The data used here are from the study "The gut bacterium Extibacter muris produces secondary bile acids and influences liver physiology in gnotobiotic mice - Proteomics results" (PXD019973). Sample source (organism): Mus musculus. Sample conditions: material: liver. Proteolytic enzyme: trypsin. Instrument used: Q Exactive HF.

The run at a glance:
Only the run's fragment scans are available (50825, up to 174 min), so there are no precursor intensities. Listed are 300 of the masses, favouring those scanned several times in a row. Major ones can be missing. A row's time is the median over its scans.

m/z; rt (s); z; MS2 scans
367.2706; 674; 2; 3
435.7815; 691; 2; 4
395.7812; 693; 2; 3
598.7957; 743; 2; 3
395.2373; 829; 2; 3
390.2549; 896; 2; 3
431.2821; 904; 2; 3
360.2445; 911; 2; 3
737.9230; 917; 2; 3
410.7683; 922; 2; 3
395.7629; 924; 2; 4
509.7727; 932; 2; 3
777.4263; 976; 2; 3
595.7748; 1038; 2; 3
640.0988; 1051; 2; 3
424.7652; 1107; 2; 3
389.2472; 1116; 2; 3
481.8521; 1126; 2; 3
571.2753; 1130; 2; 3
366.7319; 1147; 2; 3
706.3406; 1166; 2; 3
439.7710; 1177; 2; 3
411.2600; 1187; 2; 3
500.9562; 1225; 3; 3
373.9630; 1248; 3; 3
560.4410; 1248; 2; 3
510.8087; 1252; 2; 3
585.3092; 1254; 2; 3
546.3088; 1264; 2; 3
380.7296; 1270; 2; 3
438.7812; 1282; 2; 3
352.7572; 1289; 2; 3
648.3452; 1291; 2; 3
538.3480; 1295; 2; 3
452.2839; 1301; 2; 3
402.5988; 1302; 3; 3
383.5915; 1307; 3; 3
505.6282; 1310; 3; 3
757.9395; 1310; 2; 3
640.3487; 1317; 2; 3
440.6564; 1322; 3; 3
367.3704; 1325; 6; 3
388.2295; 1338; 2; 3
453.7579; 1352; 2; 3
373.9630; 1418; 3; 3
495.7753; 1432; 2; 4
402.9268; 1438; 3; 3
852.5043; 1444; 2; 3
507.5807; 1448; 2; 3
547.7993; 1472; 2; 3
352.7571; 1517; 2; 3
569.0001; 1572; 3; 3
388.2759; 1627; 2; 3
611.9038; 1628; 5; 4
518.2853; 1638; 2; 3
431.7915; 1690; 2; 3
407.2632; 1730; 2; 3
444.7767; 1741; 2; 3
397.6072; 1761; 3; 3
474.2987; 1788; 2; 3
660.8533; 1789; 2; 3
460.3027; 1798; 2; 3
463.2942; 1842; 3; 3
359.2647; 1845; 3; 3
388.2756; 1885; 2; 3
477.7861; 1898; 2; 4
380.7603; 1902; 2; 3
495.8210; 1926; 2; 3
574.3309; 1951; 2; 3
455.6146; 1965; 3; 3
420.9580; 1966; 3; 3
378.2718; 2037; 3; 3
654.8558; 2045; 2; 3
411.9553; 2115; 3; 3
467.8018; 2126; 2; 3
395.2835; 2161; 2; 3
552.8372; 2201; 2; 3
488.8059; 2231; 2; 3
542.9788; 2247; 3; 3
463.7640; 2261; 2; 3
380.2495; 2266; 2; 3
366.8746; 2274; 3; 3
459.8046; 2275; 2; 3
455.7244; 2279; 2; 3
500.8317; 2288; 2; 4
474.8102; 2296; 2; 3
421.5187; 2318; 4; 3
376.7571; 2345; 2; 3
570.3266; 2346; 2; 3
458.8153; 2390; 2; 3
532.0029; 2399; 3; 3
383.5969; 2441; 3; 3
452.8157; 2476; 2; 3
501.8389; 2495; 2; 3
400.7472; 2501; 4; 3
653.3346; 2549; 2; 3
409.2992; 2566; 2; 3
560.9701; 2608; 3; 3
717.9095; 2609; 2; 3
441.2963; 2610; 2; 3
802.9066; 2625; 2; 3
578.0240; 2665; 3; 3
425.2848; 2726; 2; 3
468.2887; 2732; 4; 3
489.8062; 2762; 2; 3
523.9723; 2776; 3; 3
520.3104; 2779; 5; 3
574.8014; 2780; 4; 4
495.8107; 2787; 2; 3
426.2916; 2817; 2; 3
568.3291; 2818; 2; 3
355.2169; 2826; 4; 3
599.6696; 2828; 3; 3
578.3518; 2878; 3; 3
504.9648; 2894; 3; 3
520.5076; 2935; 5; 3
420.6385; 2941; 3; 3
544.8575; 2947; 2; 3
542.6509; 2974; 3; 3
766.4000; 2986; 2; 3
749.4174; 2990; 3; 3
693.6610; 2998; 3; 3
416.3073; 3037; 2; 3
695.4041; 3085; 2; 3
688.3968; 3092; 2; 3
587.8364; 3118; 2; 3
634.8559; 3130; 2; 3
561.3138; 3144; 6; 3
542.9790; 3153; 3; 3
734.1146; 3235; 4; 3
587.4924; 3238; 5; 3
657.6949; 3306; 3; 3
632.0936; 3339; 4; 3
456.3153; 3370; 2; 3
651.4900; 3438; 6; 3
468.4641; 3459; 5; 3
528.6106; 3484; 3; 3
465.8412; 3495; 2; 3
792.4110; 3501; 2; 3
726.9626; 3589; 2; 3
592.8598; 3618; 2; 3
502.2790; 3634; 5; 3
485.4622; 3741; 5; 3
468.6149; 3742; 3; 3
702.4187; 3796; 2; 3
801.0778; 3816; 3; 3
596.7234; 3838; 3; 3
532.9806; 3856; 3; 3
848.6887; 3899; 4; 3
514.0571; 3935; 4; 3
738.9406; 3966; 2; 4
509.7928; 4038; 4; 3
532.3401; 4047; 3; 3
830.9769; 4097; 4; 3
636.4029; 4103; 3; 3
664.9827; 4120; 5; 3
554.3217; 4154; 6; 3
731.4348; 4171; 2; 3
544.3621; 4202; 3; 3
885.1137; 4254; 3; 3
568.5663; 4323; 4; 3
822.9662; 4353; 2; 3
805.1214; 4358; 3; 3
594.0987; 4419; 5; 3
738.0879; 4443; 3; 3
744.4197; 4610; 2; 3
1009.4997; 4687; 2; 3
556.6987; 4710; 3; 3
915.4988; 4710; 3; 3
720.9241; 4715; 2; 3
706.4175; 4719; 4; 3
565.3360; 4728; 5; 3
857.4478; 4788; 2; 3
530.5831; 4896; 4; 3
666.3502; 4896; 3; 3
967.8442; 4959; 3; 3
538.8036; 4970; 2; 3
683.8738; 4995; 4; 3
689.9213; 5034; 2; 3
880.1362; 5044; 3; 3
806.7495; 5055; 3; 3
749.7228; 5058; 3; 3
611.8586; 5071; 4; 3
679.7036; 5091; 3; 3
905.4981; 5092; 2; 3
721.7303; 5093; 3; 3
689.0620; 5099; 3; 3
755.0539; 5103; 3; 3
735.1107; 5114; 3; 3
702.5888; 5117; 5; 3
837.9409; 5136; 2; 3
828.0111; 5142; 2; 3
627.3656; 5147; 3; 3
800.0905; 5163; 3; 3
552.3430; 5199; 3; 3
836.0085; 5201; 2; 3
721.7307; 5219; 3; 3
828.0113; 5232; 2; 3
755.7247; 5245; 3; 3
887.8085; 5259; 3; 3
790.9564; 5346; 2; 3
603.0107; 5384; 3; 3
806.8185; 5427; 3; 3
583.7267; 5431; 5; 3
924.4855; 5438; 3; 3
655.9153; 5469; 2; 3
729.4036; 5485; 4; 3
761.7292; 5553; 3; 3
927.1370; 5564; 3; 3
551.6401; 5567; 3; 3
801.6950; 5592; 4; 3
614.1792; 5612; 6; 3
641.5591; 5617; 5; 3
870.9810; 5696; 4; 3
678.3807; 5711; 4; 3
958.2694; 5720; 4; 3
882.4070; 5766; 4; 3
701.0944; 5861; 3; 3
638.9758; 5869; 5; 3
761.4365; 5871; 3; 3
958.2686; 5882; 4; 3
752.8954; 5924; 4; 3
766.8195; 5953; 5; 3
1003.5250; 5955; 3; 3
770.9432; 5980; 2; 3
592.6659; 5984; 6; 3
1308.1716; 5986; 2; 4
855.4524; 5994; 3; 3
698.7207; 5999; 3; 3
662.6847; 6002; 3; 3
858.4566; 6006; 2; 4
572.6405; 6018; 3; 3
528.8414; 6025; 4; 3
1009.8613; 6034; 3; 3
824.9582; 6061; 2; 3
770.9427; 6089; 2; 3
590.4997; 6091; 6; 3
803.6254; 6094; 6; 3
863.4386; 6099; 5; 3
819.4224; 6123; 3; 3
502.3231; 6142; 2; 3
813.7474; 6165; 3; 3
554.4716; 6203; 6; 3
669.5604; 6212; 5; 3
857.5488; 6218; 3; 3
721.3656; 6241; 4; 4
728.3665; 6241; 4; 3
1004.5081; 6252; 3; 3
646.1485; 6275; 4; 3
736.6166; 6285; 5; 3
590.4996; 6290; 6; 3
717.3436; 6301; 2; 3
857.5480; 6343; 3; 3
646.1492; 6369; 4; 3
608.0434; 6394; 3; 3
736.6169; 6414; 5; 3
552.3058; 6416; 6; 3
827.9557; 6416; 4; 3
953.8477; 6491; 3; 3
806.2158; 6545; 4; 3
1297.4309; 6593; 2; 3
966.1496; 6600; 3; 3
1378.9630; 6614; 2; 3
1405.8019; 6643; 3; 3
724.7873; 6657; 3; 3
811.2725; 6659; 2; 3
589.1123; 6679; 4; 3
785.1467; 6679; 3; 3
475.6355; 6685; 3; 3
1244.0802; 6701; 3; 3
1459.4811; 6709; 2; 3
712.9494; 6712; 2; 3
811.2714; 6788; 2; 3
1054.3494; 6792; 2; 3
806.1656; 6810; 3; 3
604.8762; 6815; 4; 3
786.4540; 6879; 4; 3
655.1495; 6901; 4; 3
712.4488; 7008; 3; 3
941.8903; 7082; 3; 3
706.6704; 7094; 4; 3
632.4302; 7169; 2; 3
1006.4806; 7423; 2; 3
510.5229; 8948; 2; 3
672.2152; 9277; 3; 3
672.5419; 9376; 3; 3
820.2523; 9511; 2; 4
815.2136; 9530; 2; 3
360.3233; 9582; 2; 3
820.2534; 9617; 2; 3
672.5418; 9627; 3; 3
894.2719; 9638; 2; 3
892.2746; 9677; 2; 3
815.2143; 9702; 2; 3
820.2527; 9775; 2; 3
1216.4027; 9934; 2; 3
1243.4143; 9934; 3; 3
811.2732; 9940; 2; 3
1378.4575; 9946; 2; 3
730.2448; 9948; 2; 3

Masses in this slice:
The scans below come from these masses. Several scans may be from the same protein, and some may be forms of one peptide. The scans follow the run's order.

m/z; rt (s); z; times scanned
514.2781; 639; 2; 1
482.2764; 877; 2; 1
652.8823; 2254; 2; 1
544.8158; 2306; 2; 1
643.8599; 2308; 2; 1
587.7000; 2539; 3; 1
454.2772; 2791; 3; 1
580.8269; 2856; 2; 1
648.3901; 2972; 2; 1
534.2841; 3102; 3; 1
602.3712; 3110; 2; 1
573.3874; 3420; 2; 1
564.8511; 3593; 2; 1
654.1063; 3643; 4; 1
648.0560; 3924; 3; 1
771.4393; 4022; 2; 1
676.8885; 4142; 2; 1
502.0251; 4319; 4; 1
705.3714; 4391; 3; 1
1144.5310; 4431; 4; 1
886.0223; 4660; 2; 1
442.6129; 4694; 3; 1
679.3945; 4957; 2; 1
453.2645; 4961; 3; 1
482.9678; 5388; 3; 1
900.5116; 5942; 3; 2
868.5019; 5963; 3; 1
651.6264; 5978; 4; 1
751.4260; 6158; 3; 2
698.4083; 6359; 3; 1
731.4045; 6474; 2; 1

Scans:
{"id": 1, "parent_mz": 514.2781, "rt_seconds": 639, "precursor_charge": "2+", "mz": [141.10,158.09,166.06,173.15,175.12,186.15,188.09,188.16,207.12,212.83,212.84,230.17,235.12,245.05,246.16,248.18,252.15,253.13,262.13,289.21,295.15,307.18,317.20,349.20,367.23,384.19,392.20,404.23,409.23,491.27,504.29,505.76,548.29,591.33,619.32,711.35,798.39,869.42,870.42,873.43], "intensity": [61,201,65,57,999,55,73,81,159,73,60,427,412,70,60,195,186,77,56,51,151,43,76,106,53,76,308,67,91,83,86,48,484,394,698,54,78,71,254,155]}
Rank 1: [TMT6plex]-SSSGAPHR
Match confidence: confident, 99%
Other candidates: n/a
Ions assigned: [(158.09, "y1-NH3+"), (175.12, "y1+"), (207.12, "int(PH-CO)"), (230.17, "intact tag"), (235.12, "int(PH)"), (289.21, "a1+"), (295.15, "y2-NH3+"), (317.20, "b1+"), (392.20, "y3-NH3+"), (404.23, "b2+"), (409.23, "y3+"), (491.27, "b3+"), (505.76, "prec-NH3++"), (548.29, "b4+"), (591.33, "a5+"), (619.32, "b5+"), (711.35, "y7+")]

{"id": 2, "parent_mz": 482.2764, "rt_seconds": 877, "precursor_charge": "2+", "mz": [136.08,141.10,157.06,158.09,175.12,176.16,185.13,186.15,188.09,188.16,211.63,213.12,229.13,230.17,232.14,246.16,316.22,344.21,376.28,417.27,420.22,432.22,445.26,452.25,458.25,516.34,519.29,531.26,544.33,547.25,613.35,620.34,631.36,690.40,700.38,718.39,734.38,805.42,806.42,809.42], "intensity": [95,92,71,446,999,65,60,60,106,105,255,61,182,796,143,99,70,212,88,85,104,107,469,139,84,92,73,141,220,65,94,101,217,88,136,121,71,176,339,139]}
Rank 1: [TMT6plex]-NTVSSAR
Match confidence: confident, 99%
Other candidates: n/a
Ions assigned: [(158.09, "y1-NH3+"), (175.12, "y1+"), (229.13, "y2-NH3+"), (230.17, "intact tag"), (246.16, "y2+"), (316.22, "a1+"), (344.21, "b1+"), (417.27, "a2+"), (420.22, "y4+"), (445.26, "b2+"), (516.34, "a3+"), (519.29, "y5+"), (544.33, "b3+"), (613.35, "b4-H2O+"), (620.34, "y6+"), (631.36, "b4+"), (690.40, "a5+"), (700.38, "b5-H2O+"), (718.39, "b5+")]

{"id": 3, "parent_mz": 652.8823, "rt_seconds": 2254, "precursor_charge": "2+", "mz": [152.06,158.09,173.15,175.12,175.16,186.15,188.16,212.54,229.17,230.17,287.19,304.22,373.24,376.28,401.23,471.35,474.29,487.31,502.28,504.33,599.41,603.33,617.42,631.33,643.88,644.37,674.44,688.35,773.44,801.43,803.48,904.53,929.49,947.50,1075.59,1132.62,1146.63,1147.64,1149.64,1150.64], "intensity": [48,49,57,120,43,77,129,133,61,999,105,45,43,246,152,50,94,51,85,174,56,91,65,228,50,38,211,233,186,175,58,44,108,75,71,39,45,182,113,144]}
Rank 1: [TMT6plex]-GNTEGLQK[TMT6plex]
Match confidence: confident, 99%
Other candidates: n/a
Ions assigned: [(230.17, "intact tag"), (287.19, "b1+"), (373.24, "a2+"), (376.28, "y1+"), (401.23, "b2+"), (474.29, "a3+"), (487.31, "y2-NH3+"), (502.28, "b3+"), (504.33, "y2+"), (599.41, "y3-H2O+"), (603.33, "a4+"), (617.42, "y3+"), (631.33, "b4+"), (643.88, "prec-H2O++"), (644.37, "prec-NH3++"), (674.44, "y4+"), (688.35, "b5+"), (773.44, "a6+"), (801.43, "b6+"), (803.48, "y5+"), (904.53, "y6+"), (929.49, "b7+")]

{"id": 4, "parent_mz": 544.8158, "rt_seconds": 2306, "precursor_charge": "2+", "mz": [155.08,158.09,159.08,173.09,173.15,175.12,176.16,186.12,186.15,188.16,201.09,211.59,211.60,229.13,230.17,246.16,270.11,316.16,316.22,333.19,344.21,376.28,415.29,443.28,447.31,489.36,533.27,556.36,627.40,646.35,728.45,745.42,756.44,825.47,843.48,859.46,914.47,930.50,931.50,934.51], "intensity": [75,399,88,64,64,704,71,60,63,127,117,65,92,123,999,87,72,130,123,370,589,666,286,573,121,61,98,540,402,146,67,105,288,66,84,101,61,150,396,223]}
Rank 1: [TMT6plex]-NVLAESAR
Match confidence: confident, 99%
Other candidates: n/a
Ions assigned: [(158.09, "y1-NH3+"), (159.08, "int(SA)"), (173.09, "int(AE-CO)"), (175.12, "y1+"), (201.09, "int(AE)"), (229.13, "y2-NH3+"), (230.17, "intact tag"), (246.16, "y2+"), (316.16, "y3-NH3+"), (316.22, "a1+"), (333.19, "y3+"), (344.21, "b1+"), (415.29, "a2+"), (443.28, "b2+"), (533.27, "y5+"), (556.36, "b3+"), (627.40, "b4+"), (646.35, "y6+"), (728.45, "a5+"), (745.42, "y7+"), (756.44, "b5+"), (825.47, "b6-H2O+"), (843.48, "b6+")]

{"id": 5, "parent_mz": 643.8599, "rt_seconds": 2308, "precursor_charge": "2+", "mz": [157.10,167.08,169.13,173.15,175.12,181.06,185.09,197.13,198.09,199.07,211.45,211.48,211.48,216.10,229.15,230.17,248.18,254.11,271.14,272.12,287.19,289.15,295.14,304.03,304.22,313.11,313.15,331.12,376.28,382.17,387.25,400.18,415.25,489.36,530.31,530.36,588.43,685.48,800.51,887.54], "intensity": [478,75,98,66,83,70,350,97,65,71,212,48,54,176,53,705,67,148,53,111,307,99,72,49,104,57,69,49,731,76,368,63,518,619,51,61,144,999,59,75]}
Rank 1: SPSQSDPVLK[TMT6plex]
Match confidence: confident, 99%
Other candidates: n/a
Ions assigned: [(157.10, "a2+"), (167.08, "b2-H2O+"), (169.13, "int(PV-CO)"), (185.09, "b2+"), (197.13, "int(PV)"), (198.09, "int(SQ-H2O)"), (216.10, "int(SQ)"), (230.17, "intact tag"), (254.11, "b3-H2O+"), (272.12, "b3+"), (295.14, "int(PSQ-H2O)"), (313.11, "int(QSD-H2O)"), (313.15, "int(PSQ)"), (331.12, "int(QSD)"), (376.28, "y1+"), (382.17, "b4-H2O+"), (400.18, "b4+"), (489.36, "y2+"), (588.43, "y3+"), (685.48, "y4+"), (800.51, "y5+"), (887.54, "y6+")]

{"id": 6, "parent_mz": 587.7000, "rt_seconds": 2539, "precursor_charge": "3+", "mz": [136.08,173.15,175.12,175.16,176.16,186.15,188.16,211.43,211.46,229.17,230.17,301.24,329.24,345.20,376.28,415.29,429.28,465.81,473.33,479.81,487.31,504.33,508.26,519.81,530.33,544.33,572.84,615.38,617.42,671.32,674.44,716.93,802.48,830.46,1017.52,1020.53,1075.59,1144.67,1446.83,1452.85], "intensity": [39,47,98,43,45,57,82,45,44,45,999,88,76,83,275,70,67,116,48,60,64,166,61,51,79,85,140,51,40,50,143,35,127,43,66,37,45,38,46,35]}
Compared with scan 3, the neutral mass is about 456.33 Da heavier. Shared peaks include that scan's y1+, y2+, y3+ and y4+. Moved by the same mass: scan 3's b5+ to 1144.67 (b7+ here).
Rank 1: [TMT6plex]-VK[TMT6plex]GNTEGLQK[TMT6plex]
Match confidence: confident, 99%
Other candidates: n/a
Ions assigned: [(230.17, "intact tag"), (301.24, "a1+"), (329.24, "b1+"), (376.28, "y1+"), (429.28, "b4++"), (479.81, "b5++"), (487.31, "y2-NH3+"), (504.33, "y2+"), (544.33, "b6++"), (572.84, "b7++"), (617.42, "y3+"), (674.44, "y4+"), (716.93, "y9++"), (1075.59, "y8+"), (1144.67, "b7+")]

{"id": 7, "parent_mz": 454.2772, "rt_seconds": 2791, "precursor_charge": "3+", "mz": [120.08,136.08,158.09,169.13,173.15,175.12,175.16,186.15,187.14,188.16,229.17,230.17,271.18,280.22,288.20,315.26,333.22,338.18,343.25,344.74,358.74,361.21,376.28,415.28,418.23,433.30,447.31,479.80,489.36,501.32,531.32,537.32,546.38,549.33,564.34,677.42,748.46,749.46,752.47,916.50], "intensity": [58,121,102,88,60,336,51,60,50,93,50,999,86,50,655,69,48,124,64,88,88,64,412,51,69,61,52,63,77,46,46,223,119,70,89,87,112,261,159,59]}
Rank 1: [TMT6plex]-K[TMT6plex]ELEDLR
Match confidence: confident, 99%
Other candidates: n/a
Ions assigned: [(158.09, "y1-NH3+"), (175.12, "y1+"), (230.17, "intact tag"), (271.18, "y2-NH3+"), (288.20, "y2+"), (358.74, "b2++"), (415.28, "b3++"), (479.80, "b4++"), (537.32, "b5++")]

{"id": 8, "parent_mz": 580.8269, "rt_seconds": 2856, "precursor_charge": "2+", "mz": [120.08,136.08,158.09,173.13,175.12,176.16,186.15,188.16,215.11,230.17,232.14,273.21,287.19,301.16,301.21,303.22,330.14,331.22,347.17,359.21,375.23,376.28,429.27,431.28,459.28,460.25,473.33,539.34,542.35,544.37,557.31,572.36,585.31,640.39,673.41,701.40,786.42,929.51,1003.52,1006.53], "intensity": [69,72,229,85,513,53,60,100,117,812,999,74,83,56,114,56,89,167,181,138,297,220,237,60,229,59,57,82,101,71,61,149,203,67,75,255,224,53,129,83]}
Rank 1: [TMT6plex]-AQIEDSLR
Match confidence: confident, 99%
Other candidates: n/a
Ions assigned: [(158.09, "y1-NH3+"), (175.12, "y1+"), (230.17, "intact tag"), (273.21, "a1+"), (301.21, "b1+"), (375.23, "y3+"), (429.27, "b2+"), (542.35, "b3+"), (786.42, "b5+")]

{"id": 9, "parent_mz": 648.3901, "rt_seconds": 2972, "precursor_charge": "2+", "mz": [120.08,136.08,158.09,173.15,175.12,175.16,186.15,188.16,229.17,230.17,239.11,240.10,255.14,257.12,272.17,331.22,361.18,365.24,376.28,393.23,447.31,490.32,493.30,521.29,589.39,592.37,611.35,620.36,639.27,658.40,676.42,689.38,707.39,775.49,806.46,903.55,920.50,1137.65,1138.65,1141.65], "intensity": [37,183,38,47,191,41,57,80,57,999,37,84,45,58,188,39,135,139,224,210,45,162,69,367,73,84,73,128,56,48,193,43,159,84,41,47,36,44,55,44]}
Rank 1: [TMT6plex]-YQVSVNK[TMT6plex]
Match confidence: confident, 99%
Other candidates: n/a
Ions assigned: [(136.08, "imm Y"), (230.17, "intact tag"), (365.24, "a1+"), (376.28, "y1+"), (393.23, "b1+"), (490.32, "y2+"), (493.30, "a2+"), (521.29, "b2+"), (589.39, "y3+"), (592.37, "a3+"), (620.36, "b3+"), (676.42, "y4+"), (689.38, "b4-H2O+"), (707.39, "b4+"), (775.49, "y5+"), (806.46, "b5+"), (903.55, "y6+"), (920.50, "b6+")]

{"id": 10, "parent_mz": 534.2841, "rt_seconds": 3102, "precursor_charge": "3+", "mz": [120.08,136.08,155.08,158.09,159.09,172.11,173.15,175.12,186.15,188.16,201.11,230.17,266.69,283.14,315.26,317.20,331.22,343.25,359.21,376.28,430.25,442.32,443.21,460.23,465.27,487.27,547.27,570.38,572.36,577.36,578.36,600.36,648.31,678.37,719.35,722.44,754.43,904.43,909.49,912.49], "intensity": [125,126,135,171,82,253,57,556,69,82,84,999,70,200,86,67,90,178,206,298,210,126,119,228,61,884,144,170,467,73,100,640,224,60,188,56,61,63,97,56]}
Rank 1: [TMT6plex]-EAGLPGQATSPMGR
Match confidence: confident, 99%
Other candidates: n/a
Ions assigned: [(155.08, "int(PG)"), (158.09, "y1-NH3+"), (175.12, "y1+"), (230.17, "intact tag"), (283.14, "int(PGQ)"), (331.22, "a1+"), (359.21, "b1+"), (430.25, "b2+"), (443.21, "y4-NH3+"), (460.23, "y4+"), (487.27, "b3+"), (547.27, "y5+"), (572.36, "a4+"), (600.36, "b4+"), (648.31, "y6+"), (719.35, "y7+"), (754.43, "b6+"), (904.43, "y9+")]

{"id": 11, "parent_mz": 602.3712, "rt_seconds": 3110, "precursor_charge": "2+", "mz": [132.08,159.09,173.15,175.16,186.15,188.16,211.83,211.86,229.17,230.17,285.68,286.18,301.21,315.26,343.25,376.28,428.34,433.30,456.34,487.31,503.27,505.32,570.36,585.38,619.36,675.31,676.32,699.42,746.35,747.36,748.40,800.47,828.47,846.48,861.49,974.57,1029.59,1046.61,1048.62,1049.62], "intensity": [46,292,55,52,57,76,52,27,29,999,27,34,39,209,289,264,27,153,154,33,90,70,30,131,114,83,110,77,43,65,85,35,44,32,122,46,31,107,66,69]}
Rank 1: [TMT6plex]-LIEAGDK[TMT6plex]
Match confidence: probable, 85%
Other candidates: n/a
Ions assigned: [(230.17, "intact tag"), (315.26, "a1+"), (343.25, "b1+"), (376.28, "y1+"), (428.34, "a2+"), (456.34, "b2+"), (585.38, "b3+"), (619.36, "y4+"), (748.40, "y5+"), (800.47, "a6+"), (828.47, "b6+"), (861.49, "y6+")]

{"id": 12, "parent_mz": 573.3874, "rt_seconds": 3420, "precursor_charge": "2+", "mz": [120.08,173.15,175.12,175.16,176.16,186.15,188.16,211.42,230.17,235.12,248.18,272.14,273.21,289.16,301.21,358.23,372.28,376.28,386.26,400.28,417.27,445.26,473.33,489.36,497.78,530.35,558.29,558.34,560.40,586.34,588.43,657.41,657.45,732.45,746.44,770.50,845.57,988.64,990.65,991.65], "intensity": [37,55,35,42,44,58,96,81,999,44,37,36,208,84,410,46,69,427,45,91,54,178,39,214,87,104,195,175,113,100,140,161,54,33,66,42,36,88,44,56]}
Rank 1: [TMT6plex]-AGSIVLK[TMT6plex]
Match confidence: confident, 99%
Other candidates: n/a
Ions assigned: [(230.17, "intact tag"), (273.21, "a1+"), (301.21, "b1+"), (358.23, "b2+"), (376.28, "y1+"), (386.26, "y5-NH3++"), (417.27, "a3+"), (445.26, "b3+"), (489.36, "y2+"), (530.35, "a4+"), (558.34, "b4+"), (588.43, "y3+"), (657.41, "b5+"), (770.50, "b6+"), (845.57, "y6+")]

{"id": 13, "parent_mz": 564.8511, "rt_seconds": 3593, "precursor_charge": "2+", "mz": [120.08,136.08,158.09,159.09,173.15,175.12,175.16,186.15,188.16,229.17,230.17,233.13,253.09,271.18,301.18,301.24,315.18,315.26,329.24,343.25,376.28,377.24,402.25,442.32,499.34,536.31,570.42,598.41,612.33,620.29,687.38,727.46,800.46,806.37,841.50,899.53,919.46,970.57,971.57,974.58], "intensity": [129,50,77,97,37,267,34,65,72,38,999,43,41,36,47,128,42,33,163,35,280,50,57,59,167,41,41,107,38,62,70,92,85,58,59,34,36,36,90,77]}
Rank 1: [TMT6plex]-VIGVENLR
Match confidence: confident, 99%
Other candidates: n/a
Ions assigned: [(158.09, "y1-NH3+"), (175.12, "y1+"), (230.17, "intact tag"), (271.18, "y2-NH3+"), (301.24, "a1+"), (329.24, "b1+"), (402.25, "y3+"), (442.32, "b2+"), (499.34, "b3+"), (570.42, "a4+"), (598.41, "b4+"), (687.38, "y6+"), (727.46, "b5+"), (800.46, "y7+"), (841.50, "b6+")]

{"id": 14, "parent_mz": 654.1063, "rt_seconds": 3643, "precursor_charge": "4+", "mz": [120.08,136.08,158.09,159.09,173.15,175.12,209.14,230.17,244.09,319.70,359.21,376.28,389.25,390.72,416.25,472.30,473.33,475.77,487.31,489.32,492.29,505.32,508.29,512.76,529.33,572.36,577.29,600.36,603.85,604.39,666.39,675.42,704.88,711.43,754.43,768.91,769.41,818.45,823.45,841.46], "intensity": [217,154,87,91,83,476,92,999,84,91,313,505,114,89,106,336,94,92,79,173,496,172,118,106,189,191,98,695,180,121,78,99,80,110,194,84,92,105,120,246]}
Rank 1: [TMT6plex]-ELQPGSHVQSDK[TMT6plex]EIDAFVR
Match confidence: confident, 99%
Other candidates: n/a
Ions assigned: [(120.08, "imm F"), (158.09, "y1-NH3+"), (175.12, "y1+"), (230.17, "intact tag"), (359.21, "b1+"), (472.30, "b2+"), (487.31, "int(K[TMT6plex]E)"), (492.29, "y4+"), (572.36, "a3+"), (600.36, "b3+"), (603.85, "y8++"), (704.88, "y10++"), (754.43, "b5+"), (768.91, "y11++"), (769.41, "y11++ isotope"), (818.45, "y12++"), (823.45, "b6-H2O+"), (841.46, "b6+")]

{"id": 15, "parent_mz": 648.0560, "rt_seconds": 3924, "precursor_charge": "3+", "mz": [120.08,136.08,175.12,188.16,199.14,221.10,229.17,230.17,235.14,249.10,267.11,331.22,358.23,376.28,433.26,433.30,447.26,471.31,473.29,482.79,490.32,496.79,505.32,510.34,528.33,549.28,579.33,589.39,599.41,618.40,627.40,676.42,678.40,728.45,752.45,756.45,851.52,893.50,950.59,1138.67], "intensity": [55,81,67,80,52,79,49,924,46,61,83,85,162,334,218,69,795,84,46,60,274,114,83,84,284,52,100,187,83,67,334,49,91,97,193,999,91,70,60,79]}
Rank 1: [TMT6plex]-QIGVEHVVVYVNK[TMT6plex]
Match confidence: confident, 99%
Other candidates: n/a
Ions assigned: [(136.08, "imm Y"), (199.14, "int(VV)"), (230.17, "intact tag"), (249.10, "int(EH-H2O)"), (267.11, "int(EH)"), (358.23, "b1+"), (376.28, "y1+"), (447.26, "b6++"), (471.31, "b2+"), (473.29, "y2-NH3+"), (490.32, "y2+"), (496.79, "b7++"), (528.33, "b3+"), (589.39, "y3+"), (599.41, "a4+"), (627.40, "b4+"), (728.45, "a5+"), (752.45, "y4+"), (756.45, "b5+"), (851.52, "y5+"), (893.50, "b6+"), (950.59, "y6+")]

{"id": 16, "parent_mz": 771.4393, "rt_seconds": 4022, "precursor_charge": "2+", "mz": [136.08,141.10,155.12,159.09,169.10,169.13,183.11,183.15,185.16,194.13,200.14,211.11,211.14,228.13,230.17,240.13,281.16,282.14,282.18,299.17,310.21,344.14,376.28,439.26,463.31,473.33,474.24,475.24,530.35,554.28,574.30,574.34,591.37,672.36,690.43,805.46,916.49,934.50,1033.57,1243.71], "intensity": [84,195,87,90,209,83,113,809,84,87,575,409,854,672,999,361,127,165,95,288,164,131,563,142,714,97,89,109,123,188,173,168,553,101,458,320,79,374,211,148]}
Rank 1: NLAPLVEDVQSK[TMT6plex]
Match confidence: confident, 99%
Other candidates: n/a
Ions assigned: [(141.10, "int(AP-CO)"), (169.10, "int(AP)"), (183.15, "int(PL-CO)"), (200.14, "a2+"), (211.11, "b2-NH3+"), (211.14, "int(PL)"), (228.13, "b2+"), (230.17, "intact tag"), (281.16, "b3-H2O+"), (282.14, "b3-NH3+"), (282.18, "int(LAP)"), (299.17, "b3+"), (310.21, "int(PLV)"), (344.14, "int(VED)"), (376.28, "y1+"), (439.26, "int(PLVE)"), (463.31, "y2+"), (554.28, "int(PLVED)"), (574.34, "y3-NH3+"), (591.37, "y3+"), (690.43, "y4+"), (805.46, "y5+"), (916.49, "y6-H2O+"), (934.50, "y6+"), (1033.57, "y7+"), (1243.71, "y9+")]

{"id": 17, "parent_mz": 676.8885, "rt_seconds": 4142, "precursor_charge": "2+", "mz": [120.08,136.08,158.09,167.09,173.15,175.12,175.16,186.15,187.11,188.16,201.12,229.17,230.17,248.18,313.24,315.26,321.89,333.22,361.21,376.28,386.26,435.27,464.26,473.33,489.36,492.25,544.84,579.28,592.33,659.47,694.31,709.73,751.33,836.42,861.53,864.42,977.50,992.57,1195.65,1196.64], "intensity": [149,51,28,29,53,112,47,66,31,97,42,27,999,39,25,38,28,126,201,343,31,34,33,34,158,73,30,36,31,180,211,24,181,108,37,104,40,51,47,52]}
Rank 1: [TMT6plex]-MMSN[Deamidated]GILK[TMT6plex]
Match confidence: confident, 99%
Other candidates: n/a
Ions assigned: [(230.17, "intact tag"), (333.22, "a1+"), (361.21, "b1+"), (376.28, "y1+"), (464.26, "a2+"), (489.36, "y2+"), (492.25, "b2+"), (579.28, "b3+"), (659.47, "y4+"), (694.31, "b4+"), (751.33, "b5+"), (836.42, "a6+"), (861.53, "y6+"), (864.42, "b6+"), (977.50, "b7+"), (992.57, "y7+")]

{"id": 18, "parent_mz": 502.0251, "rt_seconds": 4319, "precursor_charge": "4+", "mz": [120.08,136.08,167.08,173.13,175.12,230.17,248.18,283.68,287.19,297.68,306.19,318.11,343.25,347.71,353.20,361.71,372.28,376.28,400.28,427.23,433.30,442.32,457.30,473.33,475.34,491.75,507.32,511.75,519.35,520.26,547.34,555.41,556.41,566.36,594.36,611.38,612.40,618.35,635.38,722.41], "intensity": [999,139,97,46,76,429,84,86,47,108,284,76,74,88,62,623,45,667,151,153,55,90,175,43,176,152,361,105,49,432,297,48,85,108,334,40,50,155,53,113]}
Rank 1: [TMT6plex]-LNHQMEGLAFQMK[TMT6plex]
Match confidence: confident, 99%
Other candidates: n/a
Ions assigned: [(120.08, "imm F"), (230.17, "intact tag"), (297.68, "b3++"), (318.11, "int(MEG)"), (343.25, "b1+"), (353.20, "b4-NH3++"), (361.71, "b4++"), (376.28, "y1+"), (427.23, "b5++"), (457.30, "b2+"), (491.75, "b6++"), (507.32, "y2+"), (511.75, "b7-NH3++"), (520.26, "b7++"), (566.36, "a3+"), (594.36, "b3+"), (618.35, "y3-NH3+"), (635.38, "y3+"), (722.41, "b4+")]

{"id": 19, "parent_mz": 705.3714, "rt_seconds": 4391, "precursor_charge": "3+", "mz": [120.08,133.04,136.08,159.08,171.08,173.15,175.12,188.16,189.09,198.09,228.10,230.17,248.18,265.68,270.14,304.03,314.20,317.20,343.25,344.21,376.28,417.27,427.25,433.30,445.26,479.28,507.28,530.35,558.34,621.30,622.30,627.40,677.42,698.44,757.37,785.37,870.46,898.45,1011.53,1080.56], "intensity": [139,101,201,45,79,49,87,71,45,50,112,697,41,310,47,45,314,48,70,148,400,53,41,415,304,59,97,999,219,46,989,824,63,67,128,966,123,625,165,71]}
Rank 1: [TMT6plex]-NYDYILSTGC[Carbamidomethyl]APPGK[TMT6plex]
Match confidence: confident, 99%
Other candidates: n/a
Ions assigned: [(133.04, "imm C(cam)"), (136.08, "imm Y"), (159.08, "int(TG)"), (171.08, "int(ST-H2O)"), (189.09, "int(ST)"), (230.17, "intact tag"), (265.68, "y3++"), (314.20, "y4++"), (344.21, "b1+"), (376.28, "y1+"), (433.30, "y2+"), (479.28, "a2+"), (507.28, "b2+"), (530.35, "y3+"), (622.30, "b3+"), (627.40, "y4+"), (698.44, "y5+"), (757.37, "a4+"), (785.37, "b4+"), (870.46, "a5+"), (898.45, "b5+"), (1011.53, "b6+"), (1080.56, "b7-H2O+")]

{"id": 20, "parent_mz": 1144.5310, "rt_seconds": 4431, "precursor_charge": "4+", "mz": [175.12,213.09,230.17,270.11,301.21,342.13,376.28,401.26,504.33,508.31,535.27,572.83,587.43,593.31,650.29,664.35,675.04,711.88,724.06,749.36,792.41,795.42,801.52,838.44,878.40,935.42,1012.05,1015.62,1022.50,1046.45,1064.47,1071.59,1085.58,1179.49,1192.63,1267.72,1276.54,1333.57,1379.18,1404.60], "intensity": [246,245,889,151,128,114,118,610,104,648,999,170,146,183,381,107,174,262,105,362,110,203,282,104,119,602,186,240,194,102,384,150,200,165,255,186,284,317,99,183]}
Rank 1: [TMT6plex]-K[TMT6plex]VDVDEYDENK[TMT6plex]FVDEEDGGDGQAGPDEGEVDSC[Carbamidomethyl]LR
Match confidence: confident, 99%
Other candidates: n/a
Ions assigned: [(175.12, "y1+"), (213.09, "int(PD)"), (230.17, "intact tag"), (270.11, "int(GPD)"), (342.13, "int(PDE)"), (401.26, "b3++"), (508.31, "b5++"), (535.27, "y4+"), (572.83, "b6++"), (587.43, "b1+"), (650.29, "y5+"), (675.04, "b11+++"), (711.88, "b8++"), (724.06, "b12+++"), (749.36, "y6+"), (795.42, "b14+++"), (801.52, "b3+"), (838.44, "b15+++"), (878.40, "y7+"), (935.42, "y8+"), (1012.05, "b11++"), (1015.62, "b5+"), (1046.45, "y9-H2O+"), (1064.47, "y9+"), (1085.58, "b12++"), (1179.49, "y10+"), (1192.63, "b14++"), (1276.54, "y11+"), (1333.57, "y12+"), (1379.18, "b17++"), (1404.60, "y13+")]

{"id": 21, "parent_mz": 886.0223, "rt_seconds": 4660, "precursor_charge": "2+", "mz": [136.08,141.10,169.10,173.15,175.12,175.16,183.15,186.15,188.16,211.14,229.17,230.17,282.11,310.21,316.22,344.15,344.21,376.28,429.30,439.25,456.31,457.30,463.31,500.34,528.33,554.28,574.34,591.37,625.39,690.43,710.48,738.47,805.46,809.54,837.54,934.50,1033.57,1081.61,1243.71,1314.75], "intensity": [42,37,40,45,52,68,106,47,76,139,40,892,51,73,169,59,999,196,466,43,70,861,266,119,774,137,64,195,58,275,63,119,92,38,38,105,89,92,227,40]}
Against scan 16, this peptide measures about 229.17 Da heavier. The peaks in common include that scan's y1+, y2+, y3+, y4+, y5+, y6+, y7+ and y9+. Moved by the same mass: scan 16's b2+ to 457.30, b3+ to 528.33.
Rank 1: [TMT6plex]-NLAPLVEDVQSK[TMT6plex]
Match confidence: confident, 99%
Other candidates: n/a
Ions assigned: [(141.10, "int(AP-CO)"), (169.10, "int(AP)"), (183.15, "int(PL-CO)"), (211.14, "int(PL)"), (230.17, "intact tag"), (310.21, "int(PLV)"), (316.22, "a1+"), (344.15, "int(VED)"), (344.21, "b1+"), (376.28, "y1+"), (429.30, "a2+"), (439.25, "int(PLVE)"), (457.30, "b2+"), (463.31, "y2+"), (500.34, "a3+"), (528.33, "b3+"), (554.28, "int(PLVED)"), (574.34, "y3-NH3+"), (591.37, "y3+"), (625.39, "b4+"), (690.43, "y4+"), (710.48, "a5+"), (738.47, "b5+"), (805.46, "y5+"), (809.54, "a6+"), (837.54, "b6+"), (934.50, "y6+"), (1033.57, "y7+"), (1081.61, "b8+"), (1243.71, "y9+"), (1314.75, "y10+")]

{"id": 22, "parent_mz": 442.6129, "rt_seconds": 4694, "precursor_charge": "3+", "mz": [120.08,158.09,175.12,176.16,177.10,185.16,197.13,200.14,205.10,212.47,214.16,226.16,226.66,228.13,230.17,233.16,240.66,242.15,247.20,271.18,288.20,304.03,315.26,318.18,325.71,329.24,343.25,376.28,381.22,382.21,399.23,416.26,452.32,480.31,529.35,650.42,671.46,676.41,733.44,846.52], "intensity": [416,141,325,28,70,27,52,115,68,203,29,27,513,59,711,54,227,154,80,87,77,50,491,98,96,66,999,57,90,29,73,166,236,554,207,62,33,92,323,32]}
Rank 1: [TMT6plex]-LHLGFIQIR
Match confidence: confident, 99%
Other candidates: n/a
Ions assigned: [(120.08, "imm F"), (158.09, "y1-NH3+"), (175.12, "y1+"), (177.10, "int(GF-CO)"), (205.10, "int(GF)"), (214.16, "int(IQ-CO)"), (230.17, "intact tag"), (240.66, "b2++"), (242.15, "int(IQ)"), (271.18, "y2-NH3+"), (288.20, "y2+"), (315.26, "a1+"), (318.18, "int(LGF)"), (325.71, "b4++"), (343.25, "b1+"), (399.23, "y3-NH3+"), (416.26, "y3+"), (452.32, "a2+"), (480.31, "b2+"), (529.35, "y4+"), (650.42, "b4+"), (676.41, "y5+"), (733.44, "y6+"), (846.52, "y7+")]

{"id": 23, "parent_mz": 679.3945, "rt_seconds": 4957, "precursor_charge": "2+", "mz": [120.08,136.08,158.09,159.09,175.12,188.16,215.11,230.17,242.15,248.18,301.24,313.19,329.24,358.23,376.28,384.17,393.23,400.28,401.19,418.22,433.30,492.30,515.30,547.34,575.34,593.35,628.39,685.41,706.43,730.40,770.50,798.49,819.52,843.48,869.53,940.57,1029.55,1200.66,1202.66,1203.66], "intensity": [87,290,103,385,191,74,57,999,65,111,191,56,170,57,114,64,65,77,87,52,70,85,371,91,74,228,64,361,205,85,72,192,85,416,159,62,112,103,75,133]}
Rank 1: [TMT6plex]-VADIGLAAWGR
Match confidence: confident, 99%
Other candidates: n/a
Ions assigned: [(158.09, "y1-NH3+"), (159.09, "imm W"), (175.12, "y1+"), (215.11, "y2-NH3+"), (230.17, "intact tag"), (242.15, "int(GLA)"), (301.24, "a1+"), (313.19, "int(GLAA)"), (329.24, "b1+"), (400.28, "b2+"), (401.19, "y3-NH3+"), (418.22, "y3+"), (515.30, "b3+"), (628.39, "b4+"), (685.41, "b5+"), (730.40, "y7+"), (770.50, "a6+"), (798.49, "b6+"), (843.48, "y8+"), (869.53, "b7+"), (940.57, "b8+"), (1029.55, "y10+")]

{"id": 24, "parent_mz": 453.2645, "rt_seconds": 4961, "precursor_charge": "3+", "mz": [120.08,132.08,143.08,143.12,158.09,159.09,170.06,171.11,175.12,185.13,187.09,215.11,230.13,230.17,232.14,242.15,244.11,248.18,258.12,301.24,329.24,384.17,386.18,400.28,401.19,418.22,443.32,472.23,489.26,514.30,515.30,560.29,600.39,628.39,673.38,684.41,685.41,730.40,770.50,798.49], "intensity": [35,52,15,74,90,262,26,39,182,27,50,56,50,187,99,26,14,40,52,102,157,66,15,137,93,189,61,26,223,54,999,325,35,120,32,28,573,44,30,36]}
Same neutral mass as scan 23, in a different charge state and at about the same time. Shared peaks include that scan's b2+, b3+, b4+, b5+, b6+, y1+, y3+ and y7+.
Rank 1: [TMT6plex]-VADIGLAAWGR
Match confidence: confident, 99%
Other candidates: n/a
Ions assigned: [(143.08, "int(AA)"), (143.12, "int(IG-CO)"), (158.09, "y1-NH3+"), (159.09, "imm W"), (171.11, "int(IG)"), (175.12, "y1+"), (185.13, "int(LA)"), (215.11, "y2-NH3+"), (230.13, "int(AW-CO)"), (230.17, "intact tag"), (232.14, "y2+"), (242.15, "int(GLA)"), (244.11, "int(WG)"), (258.12, "int(AW)"), (301.24, "a1+"), (329.24, "b1+"), (386.18, "int(AAWG)"), (400.28, "b2+"), (401.19, "y3-NH3+"), (418.22, "y3+"), (472.23, "y4-NH3+"), (489.26, "y4+"), (515.30, "b3+"), (560.29, "y5+"), (600.39, "a4+"), (628.39, "b4+"), (673.38, "y6+"), (685.41, "b5+"), (730.40, "y7+"), (770.50, "a6+"), (798.49, "b6+")]

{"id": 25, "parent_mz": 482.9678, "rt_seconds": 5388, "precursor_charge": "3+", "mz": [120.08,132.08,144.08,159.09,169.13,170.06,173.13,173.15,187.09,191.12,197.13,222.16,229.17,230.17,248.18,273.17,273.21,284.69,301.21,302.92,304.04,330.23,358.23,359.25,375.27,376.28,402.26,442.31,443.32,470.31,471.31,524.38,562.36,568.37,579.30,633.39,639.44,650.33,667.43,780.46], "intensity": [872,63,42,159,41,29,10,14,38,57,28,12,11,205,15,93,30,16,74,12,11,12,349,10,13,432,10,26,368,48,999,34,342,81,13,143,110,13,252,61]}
Rank 1: [TMT6plex]-AGIPVFAWK[TMT6plex]
Match confidence: confident, 99%
Other candidates: n/a
Ions assigned: [(120.08, "imm F"), (159.09, "imm W"), (169.13, "int(PV-CO)"), (197.13, "int(PV)"), (230.17, "intact tag"), (273.17, "y2-NH3++"), (273.21, "a1+"), (301.21, "b1+"), (330.23, "a2+"), (358.23, "b2+"), (359.25, "y1-NH3+"), (376.28, "y1+"), (443.32, "a3+"), (471.31, "b3+"), (562.36, "y2+"), (568.37, "b4+"), (633.39, "y3+"), (639.44, "a5+"), (667.43, "b5+"), (780.46, "y4+")]

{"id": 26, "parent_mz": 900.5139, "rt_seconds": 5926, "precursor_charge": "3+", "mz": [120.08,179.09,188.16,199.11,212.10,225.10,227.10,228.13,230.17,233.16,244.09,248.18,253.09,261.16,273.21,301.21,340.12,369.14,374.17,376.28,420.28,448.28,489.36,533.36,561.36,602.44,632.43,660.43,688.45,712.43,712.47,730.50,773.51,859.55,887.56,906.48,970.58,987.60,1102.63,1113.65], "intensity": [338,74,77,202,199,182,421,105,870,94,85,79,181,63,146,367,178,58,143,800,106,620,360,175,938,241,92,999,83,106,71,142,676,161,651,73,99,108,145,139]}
Rank 1: [TMT6plex]-AFIVLNPEFLSHDQEQLIK[TMT6plex]
Match confidence: confident, 99%
Other candidates: n/a
Ions assigned: [(120.08, "imm F"), (199.11, "int(PE-CO)"), (212.10, "int(NP)"), (225.10, "int(SH)"), (227.10, "int(PE)"), (228.13, "int(LN)"), (230.17, "intact tag"), (233.16, "int(FI-CO)"), (244.09, "int(DQ)"), (253.09, "int(HD)"), (261.16, "int(FI)"), (273.21, "a1+"), (301.21, "b1+"), (340.12, "int(SHD)"), (374.17, "int(PEF)"), (376.28, "y1+"), (420.28, "a2+"), (448.28, "b2+"), (489.36, "y2+"), (533.36, "a3+"), (561.36, "b3+"), (602.44, "y3+"), (632.43, "a4+"), (660.43, "b4+"), (730.50, "y4+"), (773.51, "b5+"), (887.56, "b6+"), (970.58, "y6-NH3+"), (987.60, "y6+"), (1102.63, "y7+"), (1113.65, "b8+")]

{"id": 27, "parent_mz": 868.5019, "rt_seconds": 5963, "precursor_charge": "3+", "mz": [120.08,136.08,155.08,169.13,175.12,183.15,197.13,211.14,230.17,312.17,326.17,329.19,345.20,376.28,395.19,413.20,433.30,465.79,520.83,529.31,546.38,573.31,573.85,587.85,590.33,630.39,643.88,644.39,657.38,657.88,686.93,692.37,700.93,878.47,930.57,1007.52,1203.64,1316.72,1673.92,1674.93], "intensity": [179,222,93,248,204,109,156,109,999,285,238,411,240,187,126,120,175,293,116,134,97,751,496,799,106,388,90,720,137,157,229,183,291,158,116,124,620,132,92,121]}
Rank 1: [TMT6plex]-DLDK[TMT6plex]PFLLPVESVYSIPGR
Match confidence: confident, 99%
Other candidates: n/a
Ions assigned: [(120.08, "imm F"), (136.08, "imm Y"), (155.08, "int(PG)"), (169.13, "int(PV-CO)"), (175.12, "y1+"), (183.15, "int(LP-CO)"), (197.13, "int(PV)"), (211.14, "int(LP)"), (230.17, "intact tag"), (312.17, "y3-NH3+"), (326.17, "int(PVE)"), (329.19, "y3+"), (345.20, "b1+"), (413.20, "int(PVES)"), (465.79, "b4++"), (529.31, "y5+"), (573.31, "b3+"), (587.85, "b6++"), (644.39, "b7++"), (692.37, "y6+"), (700.93, "b8++"), (878.47, "y8+"), (930.57, "b4+"), (1007.52, "y9+"), (1203.64, "y11+"), (1316.72, "y12+"), (1673.92, "y15+"), (1674.93, "y15+ isotope")]

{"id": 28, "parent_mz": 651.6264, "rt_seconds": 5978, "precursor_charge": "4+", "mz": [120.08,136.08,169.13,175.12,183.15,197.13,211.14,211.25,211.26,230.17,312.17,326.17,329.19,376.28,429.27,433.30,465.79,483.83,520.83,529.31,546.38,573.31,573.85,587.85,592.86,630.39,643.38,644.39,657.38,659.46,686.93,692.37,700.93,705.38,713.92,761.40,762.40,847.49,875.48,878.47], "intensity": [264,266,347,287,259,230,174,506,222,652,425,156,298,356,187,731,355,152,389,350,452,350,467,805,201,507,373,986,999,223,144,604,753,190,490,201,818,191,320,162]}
The same neutral mass as scan 27, in a different charge state and at about the same time. Shared peaks include that scan's b6++, b7++, b8++, y1+, y3+, y5+, y6+ and y8+.
Rank 1: [TMT6plex]-DLDK[TMT6plex]PFLLPVESVYSIPGR
Match confidence: confident, 99%
Other candidates: n/a
Ions assigned: [(120.08, "imm F"), (136.08, "imm Y"), (175.12, "y1+"), (230.17, "intact tag"), (312.17, "y3-NH3+"), (326.17, "int(PVE)"), (329.19, "y3+"), (465.79, "b4++"), (529.31, "y5+"), (573.31, "b3+"), (587.85, "b6++"), (644.39, "b7++"), (692.37, "y6+"), (700.93, "b8++"), (878.47, "y8+")]

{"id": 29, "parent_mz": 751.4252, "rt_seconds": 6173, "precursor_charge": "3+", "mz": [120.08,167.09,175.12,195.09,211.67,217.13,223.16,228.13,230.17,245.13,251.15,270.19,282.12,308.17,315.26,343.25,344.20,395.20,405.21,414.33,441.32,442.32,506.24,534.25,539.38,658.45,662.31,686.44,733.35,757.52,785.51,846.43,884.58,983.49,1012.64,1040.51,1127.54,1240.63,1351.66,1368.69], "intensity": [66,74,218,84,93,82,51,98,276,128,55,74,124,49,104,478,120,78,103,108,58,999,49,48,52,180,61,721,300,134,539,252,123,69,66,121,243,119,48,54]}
Rank 1: [TMT6plex]-LVPFVVQLSGHLAQETER
Match confidence: confident, 99%
Other candidates: n/a
Ions assigned: [(120.08, "imm F"), (167.09, "int(GH-CO)"), (175.12, "y1+"), (195.09, "int(GH)"), (217.13, "int(PF-CO)"), (223.16, "int(HL-CO)"), (228.13, "int(VQ)"), (230.17, "intact tag"), (245.13, "int(PF)"), (251.15, "int(HL)"), (282.12, "int(SGH)"), (308.17, "int(GHL)"), (315.26, "a1+"), (343.25, "b1+"), (344.20, "int(VPF)"), (395.20, "int(LSGH)"), (405.21, "y3+"), (414.33, "a2+"), (442.32, "b2+"), (534.25, "y4+"), (539.38, "b3+"), (658.45, "a4+"), (662.31, "y5+"), (686.44, "b4+"), (733.35, "y6+"), (757.52, "a5+"), (785.51, "b5+"), (846.43, "y7+"), (884.58, "b6+"), (983.49, "y8+"), (1012.64, "b7+"), (1040.51, "y9+"), (1127.54, "y10+"), (1240.63, "y11+"), (1351.66, "y12-NH3+"), (1368.69, "y12+")]

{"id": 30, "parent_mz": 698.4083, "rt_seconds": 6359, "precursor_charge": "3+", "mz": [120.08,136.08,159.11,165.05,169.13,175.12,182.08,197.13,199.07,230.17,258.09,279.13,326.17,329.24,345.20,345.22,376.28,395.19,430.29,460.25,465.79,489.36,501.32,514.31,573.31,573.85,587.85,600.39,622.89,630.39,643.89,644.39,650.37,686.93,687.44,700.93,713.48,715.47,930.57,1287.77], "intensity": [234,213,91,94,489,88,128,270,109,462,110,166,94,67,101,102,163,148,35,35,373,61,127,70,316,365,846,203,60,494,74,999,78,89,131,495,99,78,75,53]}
Compared with scan 28, this peptide measures about 510.27 Da lighter. Recurring here: scan 28's b3+, b4++, b6++, b7++ and b8++.
Rank 1: [TMT6plex]-DLDK[TMT6plex]PFLLPVESVY
Match confidence: probable, 90%
Other candidates: n/a
Ions assigned: [(120.08, "imm F"), (136.08, "imm Y"), (169.13, "int(PV-CO)"), (182.08, "y1+"), (197.13, "int(PV)"), (230.17, "intact tag"), (326.17, "int(PVE)"), (345.20, "b1+"), (430.29, "a2+"), (465.79, "b4++"), (514.31, "b5++"), (573.31, "b3+"), (587.85, "b6++"), (644.39, "b7++"), (700.93, "b8++"), (715.47, "int(K[TMT6plex]PFL)"), (930.57, "b4+"), (1287.77, "b7+")]

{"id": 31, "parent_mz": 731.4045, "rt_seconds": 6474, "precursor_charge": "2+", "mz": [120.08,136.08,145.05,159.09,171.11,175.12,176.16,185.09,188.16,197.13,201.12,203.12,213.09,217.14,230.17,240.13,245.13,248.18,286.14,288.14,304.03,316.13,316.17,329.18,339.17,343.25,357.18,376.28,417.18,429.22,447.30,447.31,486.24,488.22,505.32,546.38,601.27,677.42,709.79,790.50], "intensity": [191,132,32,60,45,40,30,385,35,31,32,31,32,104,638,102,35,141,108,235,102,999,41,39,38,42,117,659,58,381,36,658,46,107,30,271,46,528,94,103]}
Rank 1: [Acetyl]-AAMLGDAIMVAK[TMT6plex]
Match confidence: confident, 99%
Other candidates: n/a
Ions assigned: [(171.11, "int(LG)"), (185.09, "b2+"), (217.14, "int(ML-CO)"), (230.17, "intact tag"), (245.13, "int(ML)"), (286.14, "int(LGD)"), (288.14, "a3+"), (316.13, "b3+"), (316.17, "int(AML)"), (357.18, "int(LGDA)"), (376.28, "y1+"), (417.18, "int(MLGD)"), (429.22, "b4+"), (447.31, "y2+"), (486.24, "b5+"), (546.38, "y3+"), (601.27, "b6+"), (677.42, "y4+"), (790.50, "y5+")]

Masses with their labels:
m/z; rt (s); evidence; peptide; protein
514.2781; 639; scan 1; [TMT6plex]-SSSGAPHR; Acbd5
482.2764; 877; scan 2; [TMT6plex]-NTVSSAR; Arpc5
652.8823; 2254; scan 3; [TMT6plex]-GNTEGLQK[TMT6plex]; Apoa4
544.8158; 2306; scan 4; [TMT6plex]-NVLAESAR; Gatd3
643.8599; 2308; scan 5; SPSQSDPVLK[TMT6plex]; Glod4
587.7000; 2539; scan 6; [TMT6plex]-VK[TMT6plex]GNTEGLQK[TMT6plex]; Apoa4
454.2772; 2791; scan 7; [TMT6plex]-K[TMT6plex]ELEDLR; Apoa4 (or a close relative)
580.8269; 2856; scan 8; [TMT6plex]-AQIEDSLR; Ccdc124
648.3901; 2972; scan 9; [TMT6plex]-YQVSVNK[TMT6plex]; Fgb
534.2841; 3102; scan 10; [TMT6plex]-EAGLPGQATSPMGR; Coq8a
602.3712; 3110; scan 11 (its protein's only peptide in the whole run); [TMT6plex]-LIEAGDK[TMT6plex]; Lcorl (rests on one peptide)
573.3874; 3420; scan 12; [TMT6plex]-AGSIVLK[TMT6plex]; Arpc5
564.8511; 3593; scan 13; [TMT6plex]-VIGVENLR; Chdh
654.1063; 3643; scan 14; [TMT6plex]-ELQPGSHVQSDK[TMT6plex]EIDAFVR; Chdh
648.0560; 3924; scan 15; [TMT6plex]-QIGVEHVVVYVNK[TMT6plex]; Tufm
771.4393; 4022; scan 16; NLAPLVEDVQSK[TMT6plex]; Apoa4
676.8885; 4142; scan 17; [TMT6plex]-MMSN[Deamidated]GILK[TMT6plex]; Ahcy
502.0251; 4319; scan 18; [TMT6plex]-LNHQMEGLAFQMK[TMT6plex]; Apoa4
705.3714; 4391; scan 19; [TMT6plex]-NYDYILSTGC[Carbamidomethyl]APPGK[TMT6plex]; Gnmt
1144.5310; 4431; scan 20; [TMT6plex]-K[TMT6plex]VDVDEYDENK[TMT6plex]FVDEEDGGDGQAGPDEGEVDSC[Carbamidomethyl]LR; Arpc5
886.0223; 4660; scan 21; [TMT6plex]-NLAPLVEDVQSK[TMT6plex]; Apoa4
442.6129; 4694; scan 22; [TMT6plex]-LHLGFIQIR; Luc7l
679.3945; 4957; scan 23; [TMT6plex]-VADIGLAAWGR; Ahcy
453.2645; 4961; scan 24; [TMT6plex]-VADIGLAAWGR; Ahcy
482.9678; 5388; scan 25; [TMT6plex]-AGIPVFAWK[TMT6plex]; Ahcy
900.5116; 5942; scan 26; [TMT6plex]-AFIVLNPEFLSHDQEQLIK[TMT6plex]; Acsm1
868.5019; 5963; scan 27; [TMT6plex]-DLDK[TMT6plex]PFLLPVESVYSIPGR; Tufm
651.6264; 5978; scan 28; [TMT6plex]-DLDK[TMT6plex]PFLLPVESVYSIPGR; Tufm
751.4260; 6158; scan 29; [TMT6plex]-LVPFVVQLSGHLAQETER; Apoa4
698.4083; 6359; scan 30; [TMT6plex]-DLDK[TMT6plex]PFLLPVESVY; Tufm
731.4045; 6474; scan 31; [Acetyl]-AAMLGDAIMVAK[TMT6plex]; Coq8a

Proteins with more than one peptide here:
- Scans 2, 12 and 20: 3 peptides of Actin-related protein 2/3 complex subunit 5 (Arpc5, Q9CPW4). These scans cover residues 4-10, 13-47 and 75-81 of its 151 residues.
- Scans 3, 6, 7, 16, 18, 21 and 29: 6 peptides of Apolipoprotein A-IV (Apoa4, P06728). These scans cover residues 80-97, 104-110, 234-246 and 266-287 of its 395 residues. 1 of the peptides could also come from a close relative.
- Scans 10 and 31: 2 peptides of Atypical kinase COQ8A, mitochondrial (Coq8a, Q60936). These scans cover residues 2-13 and 124-137 of its 645 residues.
- Scans 13 and 14: 2 peptides of Choline dehydrogenase, mitochondrial (Chdh, Q8BJ64). These scans cover residues 487-505 and 536-543 of its 596 residues.
- Scans 15, 27, 28 and 30: 3 peptides of Elongation factor Tu, mitochondrial (Tufm, Q8BFR5). These scans cover residues 170-182 and 253-271 of its 452 residues.
- Scans 17, 23, 24 and 25: 3 peptides of Adenosylhomocysteinase (Ahcy, P50247). These scans cover residues 9-19, 95-103 and 167-174 of its 432 residues.